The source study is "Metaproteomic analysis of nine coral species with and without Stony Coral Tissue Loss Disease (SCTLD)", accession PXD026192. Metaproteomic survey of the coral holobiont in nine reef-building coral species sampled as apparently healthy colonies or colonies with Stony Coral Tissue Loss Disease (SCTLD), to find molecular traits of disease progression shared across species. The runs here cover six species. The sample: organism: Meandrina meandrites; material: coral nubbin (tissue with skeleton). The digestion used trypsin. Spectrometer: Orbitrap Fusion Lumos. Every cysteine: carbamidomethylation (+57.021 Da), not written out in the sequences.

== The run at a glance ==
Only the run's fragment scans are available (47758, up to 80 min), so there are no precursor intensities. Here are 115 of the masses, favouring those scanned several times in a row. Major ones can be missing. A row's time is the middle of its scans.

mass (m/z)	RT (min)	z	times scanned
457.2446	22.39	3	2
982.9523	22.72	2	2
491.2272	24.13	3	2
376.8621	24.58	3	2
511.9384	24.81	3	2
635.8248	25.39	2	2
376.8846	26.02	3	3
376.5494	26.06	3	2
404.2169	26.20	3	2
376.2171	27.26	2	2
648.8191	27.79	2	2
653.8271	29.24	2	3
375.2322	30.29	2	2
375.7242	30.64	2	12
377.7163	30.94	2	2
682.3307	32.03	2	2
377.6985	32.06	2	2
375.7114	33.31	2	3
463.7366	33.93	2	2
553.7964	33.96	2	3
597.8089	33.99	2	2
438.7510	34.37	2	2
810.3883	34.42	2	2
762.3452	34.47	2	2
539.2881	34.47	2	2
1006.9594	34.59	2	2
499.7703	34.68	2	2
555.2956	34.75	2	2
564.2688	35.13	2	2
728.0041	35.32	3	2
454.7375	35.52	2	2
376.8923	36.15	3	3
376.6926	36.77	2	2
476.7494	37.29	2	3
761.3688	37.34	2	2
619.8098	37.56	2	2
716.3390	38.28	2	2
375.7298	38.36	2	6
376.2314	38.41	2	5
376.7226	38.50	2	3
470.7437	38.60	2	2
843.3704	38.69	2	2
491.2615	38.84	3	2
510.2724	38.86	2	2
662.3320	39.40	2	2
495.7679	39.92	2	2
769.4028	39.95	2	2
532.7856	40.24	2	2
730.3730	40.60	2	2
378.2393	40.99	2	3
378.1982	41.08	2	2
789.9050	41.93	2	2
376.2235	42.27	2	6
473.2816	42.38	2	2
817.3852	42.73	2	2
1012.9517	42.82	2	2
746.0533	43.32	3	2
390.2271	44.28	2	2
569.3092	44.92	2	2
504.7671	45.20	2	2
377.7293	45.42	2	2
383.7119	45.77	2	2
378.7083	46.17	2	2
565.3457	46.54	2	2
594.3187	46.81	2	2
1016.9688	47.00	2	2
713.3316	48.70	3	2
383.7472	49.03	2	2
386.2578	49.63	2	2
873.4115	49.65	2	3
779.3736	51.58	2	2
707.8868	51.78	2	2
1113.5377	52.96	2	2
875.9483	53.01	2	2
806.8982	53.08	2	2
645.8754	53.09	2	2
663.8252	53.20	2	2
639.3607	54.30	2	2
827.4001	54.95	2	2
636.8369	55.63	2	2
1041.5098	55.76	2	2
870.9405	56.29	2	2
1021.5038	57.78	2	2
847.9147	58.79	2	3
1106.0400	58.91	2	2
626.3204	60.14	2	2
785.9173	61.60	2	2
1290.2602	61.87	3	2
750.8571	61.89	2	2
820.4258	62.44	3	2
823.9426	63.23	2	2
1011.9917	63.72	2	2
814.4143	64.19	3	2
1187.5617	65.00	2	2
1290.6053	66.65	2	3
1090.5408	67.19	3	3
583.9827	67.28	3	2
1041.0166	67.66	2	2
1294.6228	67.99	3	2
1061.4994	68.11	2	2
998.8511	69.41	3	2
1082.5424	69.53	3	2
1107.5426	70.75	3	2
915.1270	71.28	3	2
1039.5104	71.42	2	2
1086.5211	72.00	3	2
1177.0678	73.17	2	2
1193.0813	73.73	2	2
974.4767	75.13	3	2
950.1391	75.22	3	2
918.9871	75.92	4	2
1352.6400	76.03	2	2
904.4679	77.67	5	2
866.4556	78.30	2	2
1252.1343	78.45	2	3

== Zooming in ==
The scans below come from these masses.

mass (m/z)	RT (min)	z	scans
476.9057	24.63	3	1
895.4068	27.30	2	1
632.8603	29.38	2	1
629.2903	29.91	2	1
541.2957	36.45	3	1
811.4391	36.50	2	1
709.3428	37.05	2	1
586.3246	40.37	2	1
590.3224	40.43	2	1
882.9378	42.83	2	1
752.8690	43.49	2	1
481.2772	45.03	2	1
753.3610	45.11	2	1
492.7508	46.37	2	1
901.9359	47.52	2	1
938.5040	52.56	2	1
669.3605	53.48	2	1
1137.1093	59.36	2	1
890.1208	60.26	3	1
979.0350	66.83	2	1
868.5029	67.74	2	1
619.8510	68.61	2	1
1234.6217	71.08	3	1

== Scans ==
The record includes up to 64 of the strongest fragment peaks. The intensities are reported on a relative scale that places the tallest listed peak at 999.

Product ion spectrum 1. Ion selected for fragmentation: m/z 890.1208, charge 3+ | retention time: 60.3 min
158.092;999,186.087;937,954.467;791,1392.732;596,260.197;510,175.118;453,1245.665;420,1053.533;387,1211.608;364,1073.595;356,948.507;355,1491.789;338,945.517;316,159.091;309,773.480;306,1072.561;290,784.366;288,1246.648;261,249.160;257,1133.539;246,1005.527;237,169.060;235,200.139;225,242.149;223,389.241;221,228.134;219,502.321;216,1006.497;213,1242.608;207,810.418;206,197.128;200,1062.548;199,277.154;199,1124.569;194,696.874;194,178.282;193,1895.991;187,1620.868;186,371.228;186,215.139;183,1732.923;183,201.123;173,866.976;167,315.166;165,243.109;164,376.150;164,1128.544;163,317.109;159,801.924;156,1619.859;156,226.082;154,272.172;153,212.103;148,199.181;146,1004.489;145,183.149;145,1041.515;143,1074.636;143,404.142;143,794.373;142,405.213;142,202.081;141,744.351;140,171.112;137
Fragment assignments: 260.197: y2 +LK; 389.241: y3 +E; 502.321: y4 +I; 945.517: y9; 1245.665: y12 +GDK; 1392.732: y13 +F; 696.874: y13++; 1491.789: y14 +V; 1619.859: y15 +Q; 1732.923: y16 +L; 866.976: y16++; 1895.991: y17 +Y; 948.507: y17++; 186.087: b2 +NA; 243.109: b3 +G; 371.228: y3-H2O; 801.924: y15-NH3++; 169.060: b2-NH3; 226.082: b3-NH3; 158.092: a2; 200.139: NI-CO internal; 202.081: SN internal; 228.134: NI internal; 242.149: LQ internal; 249.160: IY-CO internal; 277.154: IY internal; 315.166: SNI internal; 317.109: DSN internal; 405.213: YLQ internal; 1620.868: y15 13C
Interpretation: NAGTDSNIYLQVFGDKGD(me)TGVIELK - moderate, 65%

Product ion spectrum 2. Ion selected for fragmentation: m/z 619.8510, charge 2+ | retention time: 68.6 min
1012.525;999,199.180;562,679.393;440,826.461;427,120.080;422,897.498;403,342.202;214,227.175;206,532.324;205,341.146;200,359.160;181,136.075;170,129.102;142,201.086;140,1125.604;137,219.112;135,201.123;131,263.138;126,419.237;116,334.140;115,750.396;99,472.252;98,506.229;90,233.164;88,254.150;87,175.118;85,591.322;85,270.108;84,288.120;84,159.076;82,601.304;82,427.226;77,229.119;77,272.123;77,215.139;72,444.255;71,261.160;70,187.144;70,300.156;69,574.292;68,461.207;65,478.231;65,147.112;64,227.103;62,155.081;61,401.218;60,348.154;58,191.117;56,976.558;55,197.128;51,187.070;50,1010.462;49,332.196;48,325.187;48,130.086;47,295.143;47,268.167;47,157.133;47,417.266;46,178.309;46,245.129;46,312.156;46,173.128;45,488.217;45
Fragment assignments: 263.138: y2 +PF; 419.237: y3 +R; 532.324: y4 +I; 679.393: y5 +F; 826.461: y6 +F; 897.498: y7 +A; 1012.525: y8 +D; 1125.604: y9 +L; 227.175: b2 +LL; 342.202: b3 +D; 976.558: b8; 245.129: y2-H2O; 199.180: a2; 159.076: DA-CO internal; 187.070: DA internal; 191.117: AF-CO internal; 201.123: LD-CO internal; 219.112: AF internal; 229.119: LD internal; 233.164: FI-CO internal; 261.160: FI internal; 295.143: FF internal; 300.156: LDA internal; 334.140: DAF internal; 120.080: F immonium
Interpretation: LLDAFFIRPF - very strong, 99%

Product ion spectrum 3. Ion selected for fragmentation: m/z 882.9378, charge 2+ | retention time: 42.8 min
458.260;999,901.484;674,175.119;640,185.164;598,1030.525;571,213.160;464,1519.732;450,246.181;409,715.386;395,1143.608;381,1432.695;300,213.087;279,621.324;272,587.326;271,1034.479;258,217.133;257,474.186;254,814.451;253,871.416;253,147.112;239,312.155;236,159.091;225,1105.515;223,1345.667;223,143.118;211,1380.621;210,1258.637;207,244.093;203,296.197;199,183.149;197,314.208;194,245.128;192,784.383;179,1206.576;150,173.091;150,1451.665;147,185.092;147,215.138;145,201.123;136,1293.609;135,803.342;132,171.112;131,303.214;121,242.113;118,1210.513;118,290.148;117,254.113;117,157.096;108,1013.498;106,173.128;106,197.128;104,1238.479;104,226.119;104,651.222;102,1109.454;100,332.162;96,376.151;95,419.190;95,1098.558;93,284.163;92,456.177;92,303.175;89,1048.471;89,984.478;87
Fragment assignments: 147.112: y1 +K; 246.181: y2 +V; 458.260: y4 +PD; 621.324: y5 +Y; 784.383: y6 +Y; 871.416: y7 +S; 1034.479: y8 +Y; 1105.515: y9 +A; 1206.576: y10 +T; 1293.609: y11 +S; 1380.621: y12 +S; 1451.665: y13 +A; 213.160: b2 +VL; 314.208: b3 +T; 296.197: b3-H2O; 185.164: a2; 312.155: PDV internal; 376.151: YPD internal
Interpretation: VLTASSTAYSYYPDVK - very strong, 99%

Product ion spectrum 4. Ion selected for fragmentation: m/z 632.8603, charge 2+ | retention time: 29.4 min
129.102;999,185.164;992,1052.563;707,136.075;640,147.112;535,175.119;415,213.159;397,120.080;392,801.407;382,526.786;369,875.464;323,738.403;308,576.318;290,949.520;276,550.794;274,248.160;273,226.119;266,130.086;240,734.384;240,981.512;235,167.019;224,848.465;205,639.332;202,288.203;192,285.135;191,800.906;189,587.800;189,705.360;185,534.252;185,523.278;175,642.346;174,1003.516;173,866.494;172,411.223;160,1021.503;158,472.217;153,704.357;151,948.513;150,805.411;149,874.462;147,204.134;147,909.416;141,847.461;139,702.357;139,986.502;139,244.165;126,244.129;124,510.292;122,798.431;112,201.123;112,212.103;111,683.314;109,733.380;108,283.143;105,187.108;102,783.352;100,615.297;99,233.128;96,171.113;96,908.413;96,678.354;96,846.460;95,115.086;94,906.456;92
Fragment assignments: 147.112: y1 +K; 248.160: y2 +T; 411.223: y3 +Y; 510.292: y4 +V; 639.332: y5 +E; 738.403: y6 +V; 866.494: y7 +K; 1052.563: y9 +AD; 526.786: y9++; 576.318: y10++ +V; 213.159: b2 +LV; 129.102: y1-H2O; 130.086: y1-NH3; 185.164: a2; 171.113: VA internal; 244.129: DK internal; 136.075: Y immonium
Interpretation: LVADKVEVYTK - very strong, 99%

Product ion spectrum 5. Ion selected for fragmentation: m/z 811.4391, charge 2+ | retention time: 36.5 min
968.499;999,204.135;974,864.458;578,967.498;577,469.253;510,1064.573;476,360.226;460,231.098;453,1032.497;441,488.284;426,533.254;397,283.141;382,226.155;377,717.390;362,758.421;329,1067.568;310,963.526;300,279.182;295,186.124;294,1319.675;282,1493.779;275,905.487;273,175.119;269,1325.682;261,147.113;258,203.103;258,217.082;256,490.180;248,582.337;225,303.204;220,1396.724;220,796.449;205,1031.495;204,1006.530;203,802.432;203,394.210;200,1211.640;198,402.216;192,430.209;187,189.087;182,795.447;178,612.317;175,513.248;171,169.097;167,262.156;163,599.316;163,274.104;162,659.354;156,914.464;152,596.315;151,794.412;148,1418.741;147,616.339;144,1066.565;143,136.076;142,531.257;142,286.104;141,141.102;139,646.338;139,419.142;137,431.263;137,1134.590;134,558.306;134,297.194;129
Fragment assignments: 147.113: y1 +K; 204.135: y2 +G; 303.204: y3 +V; 360.226: y4 +G; 431.263: y5 +A; 488.284: y6 +G; 616.339: y7 +Q; 717.390: y8 +T; 864.458: y9 +F; 963.526: y10 +V; 1064.573: y11 +T; 1211.640: y12 +F; 1325.682: y13 +N; 1396.724: y14 +A; 1493.779: y15 +P; 226.155: b2 +KP; 297.194: b3 +A; 558.306: b5 +NF; 659.354: b6 +T; 758.421: b7 +V; 905.487: b8 +F; 1006.530: b9 +T; 1134.590: b10 +Q; 596.315: b11++ +G; 1319.675: b13 +AG; 1418.741: b14 +V; 186.124: y2-H2O; 599.316: y7-NH3; 279.182: b3-H2O; 394.210: b4-NH3; 802.432: parent-H2O++; 141.102: PA-CO internal; 169.097: PA internal; 283.141: PAN internal; 430.209: PANF internal; 531.257: PANFT internal
Interpretation: KPANFTVFTQGAGVGK - very strong, 99%

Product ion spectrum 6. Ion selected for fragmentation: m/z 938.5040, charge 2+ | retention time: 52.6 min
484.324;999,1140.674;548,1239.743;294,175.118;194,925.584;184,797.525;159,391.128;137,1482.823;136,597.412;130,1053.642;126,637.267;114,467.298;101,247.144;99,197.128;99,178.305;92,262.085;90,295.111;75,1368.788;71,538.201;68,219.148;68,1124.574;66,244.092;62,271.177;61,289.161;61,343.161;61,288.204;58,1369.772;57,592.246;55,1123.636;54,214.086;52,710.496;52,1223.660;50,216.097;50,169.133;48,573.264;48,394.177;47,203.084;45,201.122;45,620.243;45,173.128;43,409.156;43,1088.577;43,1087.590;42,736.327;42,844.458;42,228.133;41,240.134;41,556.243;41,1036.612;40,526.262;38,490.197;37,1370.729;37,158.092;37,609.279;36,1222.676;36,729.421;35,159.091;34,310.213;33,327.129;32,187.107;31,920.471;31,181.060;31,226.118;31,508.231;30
Fragment assignments: 175.118: y1 +R; 288.204: y2 +I; 484.324: y4 +PV; 597.412: y5 +I; 710.496: y6 +L; 797.525: y7 +S; 925.584: y8 +Q; 1053.642: y9 +Q; 1140.674: y10 +S; 1239.743: y11 +V; 1368.788: y12 +E; 1482.823: y13 +N; 247.144: b2 +VF; 394.177: b3 +M(ox); 637.267: b5 +NE; 736.327: b6 +V; 158.092: y1-NH3; 271.177: y2-NH3; 467.298: y4-NH3; 1036.612: y9-NH3; 1123.636: y10-NH3; 573.264: b5-CH4SO; 620.243: b5-NH3; 219.148: a2; 169.133: PV-CO internal; 173.128: SL-CO internal; 187.107: VS internal; 197.128: PV internal; 201.122: SL internal; 216.097: SQ internal; 244.092: NE internal; 262.085: M(ox)N internal; 295.111: FM(ox) internal; 310.213: IPV internal; 343.161: NEV internal; 391.128: M(ox)NE internal; 409.156: FM(ox)N internal; 490.197: M(ox)NEV internal; 538.201: FM(ox)NE internal
Interpretation: VFM(ox)NEVSQQSLIPVIR - very strong, 99%

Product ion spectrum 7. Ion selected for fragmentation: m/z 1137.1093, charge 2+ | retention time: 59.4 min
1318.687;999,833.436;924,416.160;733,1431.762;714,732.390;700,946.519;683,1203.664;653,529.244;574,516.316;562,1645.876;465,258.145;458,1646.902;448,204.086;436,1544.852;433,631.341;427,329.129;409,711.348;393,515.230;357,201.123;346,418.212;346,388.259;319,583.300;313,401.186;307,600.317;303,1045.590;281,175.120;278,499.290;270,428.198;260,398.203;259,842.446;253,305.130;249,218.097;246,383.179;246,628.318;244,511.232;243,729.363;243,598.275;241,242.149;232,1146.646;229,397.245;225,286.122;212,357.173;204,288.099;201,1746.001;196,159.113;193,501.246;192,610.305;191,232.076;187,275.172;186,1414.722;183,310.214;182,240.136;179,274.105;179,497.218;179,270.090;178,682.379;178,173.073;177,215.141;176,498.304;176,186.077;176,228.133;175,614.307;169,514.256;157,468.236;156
Fragment assignments: none made
Interpretation: unknown

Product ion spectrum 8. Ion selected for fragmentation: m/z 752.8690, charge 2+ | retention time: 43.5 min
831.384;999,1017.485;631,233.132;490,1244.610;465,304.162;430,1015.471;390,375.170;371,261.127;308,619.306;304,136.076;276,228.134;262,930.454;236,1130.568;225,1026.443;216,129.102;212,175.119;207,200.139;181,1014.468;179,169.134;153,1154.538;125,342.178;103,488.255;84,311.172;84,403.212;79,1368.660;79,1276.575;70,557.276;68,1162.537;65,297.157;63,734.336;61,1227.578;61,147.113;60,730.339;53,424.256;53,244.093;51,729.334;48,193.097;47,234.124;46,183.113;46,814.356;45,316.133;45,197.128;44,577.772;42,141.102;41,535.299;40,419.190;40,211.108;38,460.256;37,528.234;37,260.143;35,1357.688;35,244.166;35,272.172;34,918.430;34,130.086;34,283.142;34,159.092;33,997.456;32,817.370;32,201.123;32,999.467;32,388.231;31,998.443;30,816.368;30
Fragment assignments: 175.119: y1 +R; 304.162: y2 +E; 419.190: y3 +D; 619.306: y5 +TV; 734.336: y6 +D; 831.384: y7 +P; 930.454: y8 +V; 1017.485: y9 +S; 1130.568: y10 +L; 1244.610: y11 +N; 1357.688: y12 +I; 261.127: b2 +M(ox)I; 375.170: b3 +N; 488.255: b4 +L; 814.356: y7-NH3; 999.467: y9-H2O; 1227.578: y11-NH3; 197.128: b2-CH4SO; 311.172: b3-CH4SO; 424.256: b4-CH4SO; 557.276: b5-H2O; 233.132: a2; 460.256: a4; 183.113: LS-H2O internal; 200.139: IN-CO internal; 201.123: LS internal; 228.134: IN internal; 528.234: PDTVD internal
Interpretation: M(ox)INLSVPDTVDER - very strong, 99%

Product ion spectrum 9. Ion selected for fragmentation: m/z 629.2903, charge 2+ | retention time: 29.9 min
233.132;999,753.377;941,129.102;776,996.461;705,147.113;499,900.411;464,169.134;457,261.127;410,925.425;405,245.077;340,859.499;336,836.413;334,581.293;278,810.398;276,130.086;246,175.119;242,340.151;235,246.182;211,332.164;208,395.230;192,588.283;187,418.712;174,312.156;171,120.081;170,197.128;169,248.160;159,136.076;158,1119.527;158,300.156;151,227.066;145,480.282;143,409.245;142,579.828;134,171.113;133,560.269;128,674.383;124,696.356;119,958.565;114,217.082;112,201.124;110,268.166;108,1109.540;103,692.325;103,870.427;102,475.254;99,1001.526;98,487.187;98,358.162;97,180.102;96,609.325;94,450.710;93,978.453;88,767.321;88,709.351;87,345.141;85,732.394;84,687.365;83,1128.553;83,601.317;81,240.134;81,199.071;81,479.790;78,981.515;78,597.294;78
Fragment assignments: 147.113: y1 +K; 246.182: y2 +V; 409.245: y3 +Y; 480.282: y4 +A; 609.325: y5 +E; 696.356: y6 +S; 753.377: y7 +G; 900.411: y8 +M(ox); 450.710: y8++; 245.077: b2 +ED; 358.162: b3 +I; 129.102: y1-H2O; 130.086: y1-NH3; 836.413: y8-CH4SO; 418.712: y8-CH4SO++; 227.066: b2-H2O; 340.151: b3-H2O; 487.187: b4-H2O; 217.082: a2; 345.141: GSEA internal; 136.076: Y immonium
Interpretation: EDIM(ox)GSEAYVK - very strong, 99%
Likely interfering peptide: M(ox)LADTQGEFTK (2+, m/z 628.80): 248.160: y2; 261.127: b2; 332.164: b3; 395.230: y3; 581.293: y5; 709.351: y6; 810.398: y7; 925.425: y8; 996.461: y9

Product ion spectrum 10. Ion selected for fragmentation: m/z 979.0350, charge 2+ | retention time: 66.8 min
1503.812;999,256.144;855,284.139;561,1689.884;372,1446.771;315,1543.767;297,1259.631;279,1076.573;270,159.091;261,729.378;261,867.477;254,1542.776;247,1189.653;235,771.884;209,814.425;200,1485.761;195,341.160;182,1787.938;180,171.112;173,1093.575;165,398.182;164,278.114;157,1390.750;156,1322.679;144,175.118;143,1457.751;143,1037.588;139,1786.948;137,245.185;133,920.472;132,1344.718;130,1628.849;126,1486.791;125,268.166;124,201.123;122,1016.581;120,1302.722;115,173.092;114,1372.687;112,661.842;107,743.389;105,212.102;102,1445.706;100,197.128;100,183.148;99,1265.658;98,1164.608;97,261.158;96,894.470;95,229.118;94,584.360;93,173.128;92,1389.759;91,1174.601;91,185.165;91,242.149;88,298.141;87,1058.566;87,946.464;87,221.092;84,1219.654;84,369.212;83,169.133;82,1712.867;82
Fragment assignments: 245.185: y2 +LL; 920.472: y9; 1076.573: y10 +R; 1189.653: y11 +L; 1302.722: y12 +L; 1389.759: y13 +S; 1446.771: y14 +G; 1503.812: y15 +G; 1689.884: y16 +W; 1786.948: y17 +P; 171.112: b2 +GI; 268.166: b3 +P; 1037.588: b10; 1712.867: b17; 1058.566: y10-H2O; 1486.791: y15-NH3; 278.114: GYG internal; 298.141: PEA internal; 341.160: PWG internal; 398.182: PWGG internal; 159.091: W immonium; 1787.938: y17 13C
Interpretation: GIPWGGSLLRPEATGYGLL - very strong, 99%

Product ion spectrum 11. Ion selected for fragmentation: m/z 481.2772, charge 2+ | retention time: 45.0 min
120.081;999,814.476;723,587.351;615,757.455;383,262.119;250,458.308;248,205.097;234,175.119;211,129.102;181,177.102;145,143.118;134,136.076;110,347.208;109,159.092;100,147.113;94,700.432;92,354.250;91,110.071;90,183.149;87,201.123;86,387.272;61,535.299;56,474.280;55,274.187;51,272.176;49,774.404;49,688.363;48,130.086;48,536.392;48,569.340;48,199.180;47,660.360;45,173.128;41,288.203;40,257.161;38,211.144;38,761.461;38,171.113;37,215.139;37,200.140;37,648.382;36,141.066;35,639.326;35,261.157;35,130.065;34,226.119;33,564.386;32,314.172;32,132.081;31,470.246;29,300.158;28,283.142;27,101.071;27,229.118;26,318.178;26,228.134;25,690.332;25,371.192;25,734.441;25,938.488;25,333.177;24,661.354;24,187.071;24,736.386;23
Fragment assignments: 175.119: y1 +R; 274.187: y2 +V; 387.272: y3 +L; 458.308: y4 +A; 587.351: y5 +E; 700.432: y6 +I; 757.455: y7 +G; 814.476: y8 +G; 205.097: b2 +FG; 262.119: b3 +G; 688.363: b7; 257.161: y2-NH3; 569.340: y5-H2O; 177.102: a2; 143.118: GI-CO internal; 171.113: GI internal; 228.134: GGI internal; 314.172: IEA internal; 371.192: GIEA internal; 120.081: F immonium
Interpretation: FGGIEALVR - very strong, 99%

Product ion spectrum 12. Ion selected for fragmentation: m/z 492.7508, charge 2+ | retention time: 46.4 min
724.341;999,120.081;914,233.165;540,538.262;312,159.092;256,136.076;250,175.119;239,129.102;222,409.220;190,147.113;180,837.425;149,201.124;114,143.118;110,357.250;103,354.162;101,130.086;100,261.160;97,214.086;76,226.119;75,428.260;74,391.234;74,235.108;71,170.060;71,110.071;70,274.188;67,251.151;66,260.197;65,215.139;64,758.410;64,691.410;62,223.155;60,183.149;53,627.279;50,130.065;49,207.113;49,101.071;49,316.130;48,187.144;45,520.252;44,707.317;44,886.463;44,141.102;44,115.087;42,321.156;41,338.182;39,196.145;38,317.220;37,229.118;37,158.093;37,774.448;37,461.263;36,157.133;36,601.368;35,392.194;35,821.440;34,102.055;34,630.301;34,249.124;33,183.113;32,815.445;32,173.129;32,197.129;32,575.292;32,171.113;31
Fragment assignments: 175.119: y1 +R; 338.182: y2 +Y; 409.220: y3 +A; 538.262: y4 +E; 724.341: y5 +W; 837.425: y6 +L; 261.160: b2 +FL; 158.093: y1-NH3; 321.156: y2-NH3; 392.194: y3-NH3; 520.252: y4-H2O; 707.317: y5-NH3; 354.162: y5-NH3++; 233.165: a2; 207.113: AY-CO internal; 235.108: AY internal; 316.130: WE internal; 102.055: E immonium; 120.081: F immonium; 136.076: Y immonium; 159.092: W immonium
Interpretation: FLWEAYR - strong, 95%

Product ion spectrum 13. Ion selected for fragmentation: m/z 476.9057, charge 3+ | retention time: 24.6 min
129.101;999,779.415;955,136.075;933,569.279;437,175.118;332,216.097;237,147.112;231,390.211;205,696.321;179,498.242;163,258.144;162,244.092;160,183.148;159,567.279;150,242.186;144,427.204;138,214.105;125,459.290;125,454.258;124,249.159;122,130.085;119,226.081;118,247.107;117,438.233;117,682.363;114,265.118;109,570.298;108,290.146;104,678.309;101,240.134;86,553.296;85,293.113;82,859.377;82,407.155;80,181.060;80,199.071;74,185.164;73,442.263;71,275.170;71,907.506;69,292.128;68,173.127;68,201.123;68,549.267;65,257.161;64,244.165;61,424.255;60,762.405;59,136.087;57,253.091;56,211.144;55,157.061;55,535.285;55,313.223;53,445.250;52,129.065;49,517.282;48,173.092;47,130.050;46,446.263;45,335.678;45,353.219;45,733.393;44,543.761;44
Fragment assignments: 147.112: y1 +K; 275.170: y2 +Q; 438.233: y3 +Y; 567.279: y4 +E; 696.321: y5 +E; 859.377: y6 +Y; 242.186: b2 +KL; 313.223: b3 +A; 442.263: b4 +E; 733.393: b6 +QY; 129.101: y1-H2O; 130.085: y1-NH3; 257.161: y2-H2O; 258.144: y2-NH3; 549.267: y4-H2O; 678.309: y5-H2O; 424.255: b4-H2O; 553.296: b5-NH3; 136.075: Y immonium
Interpretation: KLAEQYEEYQK - very strong, 99%

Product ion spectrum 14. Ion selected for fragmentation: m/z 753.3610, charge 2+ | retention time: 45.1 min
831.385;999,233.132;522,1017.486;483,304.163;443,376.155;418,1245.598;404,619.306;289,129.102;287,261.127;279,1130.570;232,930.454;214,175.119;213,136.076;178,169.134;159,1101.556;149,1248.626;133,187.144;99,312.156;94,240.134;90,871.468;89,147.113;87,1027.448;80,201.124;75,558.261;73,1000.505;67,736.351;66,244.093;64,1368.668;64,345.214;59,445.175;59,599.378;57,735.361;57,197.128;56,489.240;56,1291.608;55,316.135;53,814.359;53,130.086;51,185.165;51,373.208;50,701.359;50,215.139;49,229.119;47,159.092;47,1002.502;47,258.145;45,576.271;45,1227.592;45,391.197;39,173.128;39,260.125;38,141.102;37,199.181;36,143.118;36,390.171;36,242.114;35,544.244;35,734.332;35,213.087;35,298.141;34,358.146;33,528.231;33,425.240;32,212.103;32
Against scan 8, this peptide measures about 0.98 Da heavier. Recurring here: scan 8's y1, y2, y5, y6, y7, y8, y9 and y10. Moved by the same mass: that scan's b3 to 376.155, b4 to 489.240, y11 to 1245.598.
Fragment assignments: 175.119: y1 +R; 304.163: y2 +E; 619.306: y5 +TVD; 734.332: y6 +D; 831.385: y7 +P; 930.454: y8 +V; 1017.486: y9 +S; 1130.570: y10 +L; 1245.598: y11 +N(deam); 261.127: b2 +M(ox)I; 376.155: b3 +N(deam); 489.240: b4 +L; 576.271: b5 +S; 814.359: y7-NH3; 1227.592: y11-H2O; 197.128: b2-CH4SO; 312.156: b3-CH4SO; 358.146: b3-H2O; 425.240: b4-CH4SO; 558.261: b5-H2O; 233.132: a2; 173.128: LS-CO internal; 201.124: LS internal; 213.087: PD internal; 229.119: IN(deam) internal; 528.231: PDTVD internal
Interpretation: M(ox)IN(deam)LSVPDTVDER - very strong, 99%

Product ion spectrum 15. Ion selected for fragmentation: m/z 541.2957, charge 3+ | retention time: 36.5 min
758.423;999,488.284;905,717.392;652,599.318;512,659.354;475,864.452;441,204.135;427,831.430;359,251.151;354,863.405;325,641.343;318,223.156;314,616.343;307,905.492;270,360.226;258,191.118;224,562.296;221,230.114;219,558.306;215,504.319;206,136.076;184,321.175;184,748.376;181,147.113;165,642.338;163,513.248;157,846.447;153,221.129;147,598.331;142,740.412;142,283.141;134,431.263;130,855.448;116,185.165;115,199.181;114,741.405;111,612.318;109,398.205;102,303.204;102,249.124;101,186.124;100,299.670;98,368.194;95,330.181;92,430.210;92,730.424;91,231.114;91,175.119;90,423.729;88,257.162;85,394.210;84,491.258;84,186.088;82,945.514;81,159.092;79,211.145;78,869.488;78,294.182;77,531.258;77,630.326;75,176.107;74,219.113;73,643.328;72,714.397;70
Same neutral mass as scan 5, at another charge and at about the same time. The peaks in common include that scan's y1, y2, y3, y4, y5, y6, y7 and y8.
Fragment assignments: 147.113: y1 +K; 204.135: y2 +G; 303.204: y3 +V; 360.226: y4 +G; 431.263: y5 +A; 488.284: y6 +G; 616.343: y7 +Q; 717.392: y8 +T; 558.306: b5; 659.354: b6 +T; 330.181: b6++; 758.423: b7 +V; 905.492: b8 +F; 186.124: y2-H2O; 599.318: y7-NH3; 846.447: y9-H2O; 423.729: y9-H2O++; 945.514: y10-H2O; 394.210: b4-NH3; 641.343: b6-H2O; 321.175: b6-H2O++; 740.412: b7-H2O; 730.424: a7; 186.088: AN internal; 221.129: FT-CO internal; 230.114: TQ internal; 231.114: FT-H2O internal; 249.124: FT internal; 283.141: PAN internal; 430.210: PANF internal; 531.258: PANFT internal; 630.326: PANFTV internal
Interpretation: KPANFTVFTQGAGVGK - very strong, 99%

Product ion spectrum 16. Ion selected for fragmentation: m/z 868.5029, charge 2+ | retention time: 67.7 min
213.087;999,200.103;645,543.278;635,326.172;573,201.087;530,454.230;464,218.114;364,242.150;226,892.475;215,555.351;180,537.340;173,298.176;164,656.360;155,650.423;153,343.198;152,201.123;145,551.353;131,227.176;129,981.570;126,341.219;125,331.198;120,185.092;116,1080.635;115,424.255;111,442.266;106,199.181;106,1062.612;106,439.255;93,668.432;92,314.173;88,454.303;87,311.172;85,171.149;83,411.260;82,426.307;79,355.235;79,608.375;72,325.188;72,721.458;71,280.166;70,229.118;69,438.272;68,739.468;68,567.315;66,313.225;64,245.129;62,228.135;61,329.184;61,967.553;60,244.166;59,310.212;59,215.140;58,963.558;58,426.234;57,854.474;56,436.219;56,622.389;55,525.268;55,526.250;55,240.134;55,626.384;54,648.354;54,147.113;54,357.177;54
Fragment assignments: 218.114: y2 +QA; 331.198: y3 +I; 543.278: y5 +PN(deam); 656.360: y6 +L; 227.176: b2 +LL; 355.235: b4 +AG; 454.303: b5 +V; 555.351: b6 +T; 668.432: b7 +I; 739.468: b8 +A; 981.570: b11 +QGG; 1080.635: b12 +V; 200.103: y2-H2O; 201.087: y2-NH3; 314.173: y3-NH3; 526.250: y5-NH3; 537.340: b6-H2O; 650.423: b7-H2O; 721.458: b8-H2O; 963.558: b11-H2O; 199.181: a2; 426.307: a5; 228.135: AGV internal; 242.150: LAG internal; 310.212: VLP internal; 326.172: LPN(deam) internal; 329.184: AGVT internal; 341.219: LAGV internal; 357.177: N(deam)IQ internal; 439.255: LPN(deam)I internal; 454.230: PN(deam)IQ internal
Interpretation: LLAGVTIAQGGVLPN(deam)IQA - strong, 95%

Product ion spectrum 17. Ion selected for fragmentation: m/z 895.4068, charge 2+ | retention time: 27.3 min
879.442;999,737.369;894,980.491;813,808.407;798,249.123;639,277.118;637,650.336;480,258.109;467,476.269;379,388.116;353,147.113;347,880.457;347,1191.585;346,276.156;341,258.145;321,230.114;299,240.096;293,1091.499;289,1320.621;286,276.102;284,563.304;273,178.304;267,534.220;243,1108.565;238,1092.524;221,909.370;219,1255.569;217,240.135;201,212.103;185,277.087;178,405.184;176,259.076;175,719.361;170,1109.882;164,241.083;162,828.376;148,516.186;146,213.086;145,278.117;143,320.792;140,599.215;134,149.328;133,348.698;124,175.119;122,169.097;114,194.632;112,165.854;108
Fragment assignments: 147.113: y1 +K; 276.156: y2 +E; 476.269: y4 +SL; 563.304: y5 +S; 650.336: y6 +S; 737.369: y7 +S; 808.407: y8 +A; 277.118: b2 +FE; 534.220: b4 +QE; 258.145: y2-H2O; 719.361: y7-H2O; 249.123: a2
Interpretation: FEQEMAM(ox)VASSSSLEK - weak, 50%; alternatively FEQEM(ox)AMVASSSSLEK - weak, 45%
Localization is not certain.

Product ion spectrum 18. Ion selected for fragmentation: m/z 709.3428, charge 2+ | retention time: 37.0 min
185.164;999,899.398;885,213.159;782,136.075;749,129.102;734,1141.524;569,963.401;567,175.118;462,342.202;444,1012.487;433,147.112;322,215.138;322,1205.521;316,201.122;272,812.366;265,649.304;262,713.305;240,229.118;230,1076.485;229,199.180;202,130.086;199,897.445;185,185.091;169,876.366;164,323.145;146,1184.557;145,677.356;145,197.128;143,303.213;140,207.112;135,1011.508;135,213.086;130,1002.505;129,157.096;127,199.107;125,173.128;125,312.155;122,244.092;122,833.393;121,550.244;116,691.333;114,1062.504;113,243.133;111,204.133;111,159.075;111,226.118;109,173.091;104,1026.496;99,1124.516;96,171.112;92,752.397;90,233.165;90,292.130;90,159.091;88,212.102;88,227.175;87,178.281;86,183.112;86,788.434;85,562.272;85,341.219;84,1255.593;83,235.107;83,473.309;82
Fragment assignments: 175.118: y1 +R; 550.244: y4 +NM(ox)N; 713.305: y5 +Y; 876.366: y6 +Y; 963.401: y7 +S; 1076.485: y8 +I; 1205.521: y9 +E; 213.159: b2 +IV; 342.202: b3 +E; 649.304: y5-CH4SO; 812.366: y6-CH4SO; 899.398: y7-CH4SO; 1012.487: y8-CH4SO; 1141.524: y9-CH4SO; 185.164: a2; 136.075: Y immonium
Interpretation: IVEISYYNM(ox)NR - very strong, 99%

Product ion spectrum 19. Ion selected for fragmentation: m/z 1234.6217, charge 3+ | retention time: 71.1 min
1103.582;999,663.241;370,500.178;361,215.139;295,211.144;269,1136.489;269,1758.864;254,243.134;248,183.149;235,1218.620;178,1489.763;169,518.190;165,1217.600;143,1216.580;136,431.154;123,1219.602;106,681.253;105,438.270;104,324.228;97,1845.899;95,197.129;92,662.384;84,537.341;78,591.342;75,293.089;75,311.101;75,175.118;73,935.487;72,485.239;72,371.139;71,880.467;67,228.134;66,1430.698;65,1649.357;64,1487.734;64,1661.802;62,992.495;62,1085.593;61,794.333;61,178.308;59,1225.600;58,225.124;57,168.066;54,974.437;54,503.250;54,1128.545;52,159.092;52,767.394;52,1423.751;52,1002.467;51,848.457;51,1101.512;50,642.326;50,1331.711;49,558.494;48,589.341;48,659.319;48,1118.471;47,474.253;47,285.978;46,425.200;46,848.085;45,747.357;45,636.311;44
Fragment assignments: none made
Interpretation: unknown

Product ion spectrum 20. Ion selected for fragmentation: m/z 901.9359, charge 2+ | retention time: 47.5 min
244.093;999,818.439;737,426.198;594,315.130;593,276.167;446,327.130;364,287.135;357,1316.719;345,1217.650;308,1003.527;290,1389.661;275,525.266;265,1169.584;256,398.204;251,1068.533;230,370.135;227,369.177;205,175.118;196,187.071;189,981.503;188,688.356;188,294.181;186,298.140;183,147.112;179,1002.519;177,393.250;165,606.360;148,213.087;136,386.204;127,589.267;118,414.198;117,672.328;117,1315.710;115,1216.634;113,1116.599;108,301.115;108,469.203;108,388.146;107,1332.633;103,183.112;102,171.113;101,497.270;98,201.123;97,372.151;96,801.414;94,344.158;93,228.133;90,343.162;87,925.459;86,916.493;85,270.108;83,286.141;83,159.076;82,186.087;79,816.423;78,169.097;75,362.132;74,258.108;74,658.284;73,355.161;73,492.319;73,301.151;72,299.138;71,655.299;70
Fragment assignments: 147.112: y1 +K; 294.181: y2 +F; 393.250: y3 +V; 492.319: y4 +V; 606.360: y5 +N; 818.439: y7 +PD; 981.503: y8 +Y; 1068.533: y9 +S; 1169.584: y10 +T; 1389.661: y12 +GY; 244.093: b3 +GAN(deam); 315.130: b4 +A; 414.198: b5 +V; 801.414: y7-NH3; 287.135: a4; 386.204: a5; 228.133: AVG internal; 258.108: AN(deam)A internal; 286.141: N(deam)AV internal; 327.130: PDN internal; 343.162: N(deam)AVG internal; 426.198: PDNV internal; 525.266: PDNVV internal
Interpretation: GAN(deam)AVGYTSYPDNVVFK - very strong, 98%

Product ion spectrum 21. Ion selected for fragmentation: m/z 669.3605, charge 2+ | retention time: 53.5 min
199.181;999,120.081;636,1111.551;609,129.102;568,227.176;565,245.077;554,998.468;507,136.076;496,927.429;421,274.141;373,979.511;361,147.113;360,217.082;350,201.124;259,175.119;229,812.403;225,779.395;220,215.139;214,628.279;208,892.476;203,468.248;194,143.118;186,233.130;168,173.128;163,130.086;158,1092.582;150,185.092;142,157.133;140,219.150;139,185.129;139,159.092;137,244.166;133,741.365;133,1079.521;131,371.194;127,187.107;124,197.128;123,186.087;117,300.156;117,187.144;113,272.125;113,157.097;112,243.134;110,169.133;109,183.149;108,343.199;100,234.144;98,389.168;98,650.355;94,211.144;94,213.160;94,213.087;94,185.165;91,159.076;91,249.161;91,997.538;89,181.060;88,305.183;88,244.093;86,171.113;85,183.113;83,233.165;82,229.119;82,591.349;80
Fragment assignments: 147.113: y1 +K; 234.144: y2 +S; 305.183: y3 +A; 468.248: y4 +Y; 628.279: y5 +C; 741.365: y6 +L; 812.403: y7 +A; 927.429: y8 +D; 998.468: y9 +A; 1111.551: y10 +L; 227.176: b2 +LI; 129.102: y1-H2O; 130.086: y1-NH3; 199.181: a2; 300.156: LAD internal; 371.194: LADA internal; 136.076: Y immonium
Interpretation: LILADALCYASK - very strong, 99%

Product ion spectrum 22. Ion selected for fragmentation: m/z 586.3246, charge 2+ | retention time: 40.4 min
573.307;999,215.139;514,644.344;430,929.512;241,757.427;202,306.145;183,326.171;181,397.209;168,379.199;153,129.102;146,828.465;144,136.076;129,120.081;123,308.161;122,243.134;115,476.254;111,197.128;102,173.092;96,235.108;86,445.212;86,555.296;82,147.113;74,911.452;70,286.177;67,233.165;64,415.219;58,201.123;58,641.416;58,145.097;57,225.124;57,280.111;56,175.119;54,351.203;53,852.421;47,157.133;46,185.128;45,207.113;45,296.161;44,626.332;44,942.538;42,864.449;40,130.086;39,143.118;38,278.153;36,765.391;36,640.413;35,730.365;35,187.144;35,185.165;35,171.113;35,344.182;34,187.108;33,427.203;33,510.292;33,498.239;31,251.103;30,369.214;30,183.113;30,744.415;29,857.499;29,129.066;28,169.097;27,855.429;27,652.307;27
Fragment assignments: 147.113: y1 +K; 278.153: y2 +M; 379.199: y3 +T; 476.254: y4 +P; 573.307: y5 +P; 644.344: y6 +A; 757.427: y7 +L; 828.465: y8 +A; 929.512: y9 +T; 243.134: b2 +EI; 344.182: b3 +T; 415.219: b4 +A; 129.102: y1-H2O; 130.086: y1-NH3; 555.296: y5-H2O; 626.332: y6-H2O; 225.124: b2-H2O; 326.171: b3-H2O; 397.209: b4-H2O; 510.292: b5-H2O; 215.139: a2; 145.097: TA-CO internal; 157.133: AL-CO internal; 169.097: AP internal; 173.092: TA internal; 185.128: AL internal; 286.177: ITA internal; 296.161: PPT internal; 427.203: PPTM internal
Interpretation: EITALAPPTMK - very strong, 99%

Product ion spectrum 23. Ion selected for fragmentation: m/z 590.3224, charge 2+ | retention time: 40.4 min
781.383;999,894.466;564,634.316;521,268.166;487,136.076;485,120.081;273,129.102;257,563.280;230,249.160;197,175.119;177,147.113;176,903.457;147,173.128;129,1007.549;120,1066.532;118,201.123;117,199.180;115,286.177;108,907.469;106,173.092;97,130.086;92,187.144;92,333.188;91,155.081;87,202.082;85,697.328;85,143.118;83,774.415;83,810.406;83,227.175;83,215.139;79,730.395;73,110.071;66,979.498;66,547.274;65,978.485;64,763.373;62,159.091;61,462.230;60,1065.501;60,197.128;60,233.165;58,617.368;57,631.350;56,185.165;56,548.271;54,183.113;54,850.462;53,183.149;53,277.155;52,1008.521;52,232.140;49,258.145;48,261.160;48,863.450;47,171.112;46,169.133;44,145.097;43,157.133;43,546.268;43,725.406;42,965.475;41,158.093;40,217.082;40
Fragment assignments: 175.119: y1 +R; 232.140: y2 +G; 333.188: y3 +T; 462.230: y4 +E; 563.280: y5 +T; 634.316: y6 +A; 781.383: y7 +F; 894.466: y8 +L; 1007.549: y9 +I; 173.092: b2 +AT; 286.177: b3 +I; 617.368: b6 +LFA; 158.093: y1-NH3; 763.373: y7-H2O; 155.081: b2-H2O; 268.166: b3-H2O; 145.097: a2; 187.144: TI-CO internal; 197.128: TI-H2O internal; 199.180: IL-CO internal; 215.139: TI internal; 227.175: IL internal; 233.165: LF-CO internal; 261.160: LF internal; 120.081: F immonium
Interpretation: ATILFATETGR - very strong, 99%

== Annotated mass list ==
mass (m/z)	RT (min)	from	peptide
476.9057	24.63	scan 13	KLAEQYEEYQK
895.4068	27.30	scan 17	FEQEMAM(ox)VASSSSLEK (site uncertain)
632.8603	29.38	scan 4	LVADKVEVYTK
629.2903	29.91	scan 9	EDIM(ox)GSEAYVK
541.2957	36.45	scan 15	KPANFTVFTQGAGVGK
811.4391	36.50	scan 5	KPANFTVFTQGAGVGK
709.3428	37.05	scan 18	IVEISYYNM(ox)NR
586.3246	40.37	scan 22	EITALAPPTMK
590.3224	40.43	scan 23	ATILFATETGR
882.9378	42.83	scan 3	VLTASSTAYSYYPDVK
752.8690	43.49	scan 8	M(ox)INLSVPDTVDER
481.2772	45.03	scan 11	FGGIEALVR
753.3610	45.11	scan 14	M(ox)IN(deam)LSVPDTVDER
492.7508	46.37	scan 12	FLWEAYR
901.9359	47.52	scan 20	GAN(deam)AVGYTSYPDNVVFK
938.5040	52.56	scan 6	VFM(ox)NEVSQQSLIPVIR
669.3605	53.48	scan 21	LILADALCYASK
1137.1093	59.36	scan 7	unassigned
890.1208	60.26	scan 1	NAGTDSNIYLQVFGDKGD(me)TGVIELK (uncertain)
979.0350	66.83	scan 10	GIPWGGSLLRPEATGYGLL
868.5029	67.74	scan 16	LLAGVTIAQGGVLPN(deam)IQA
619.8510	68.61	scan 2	LLDAFFIRPF
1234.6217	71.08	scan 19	unassigned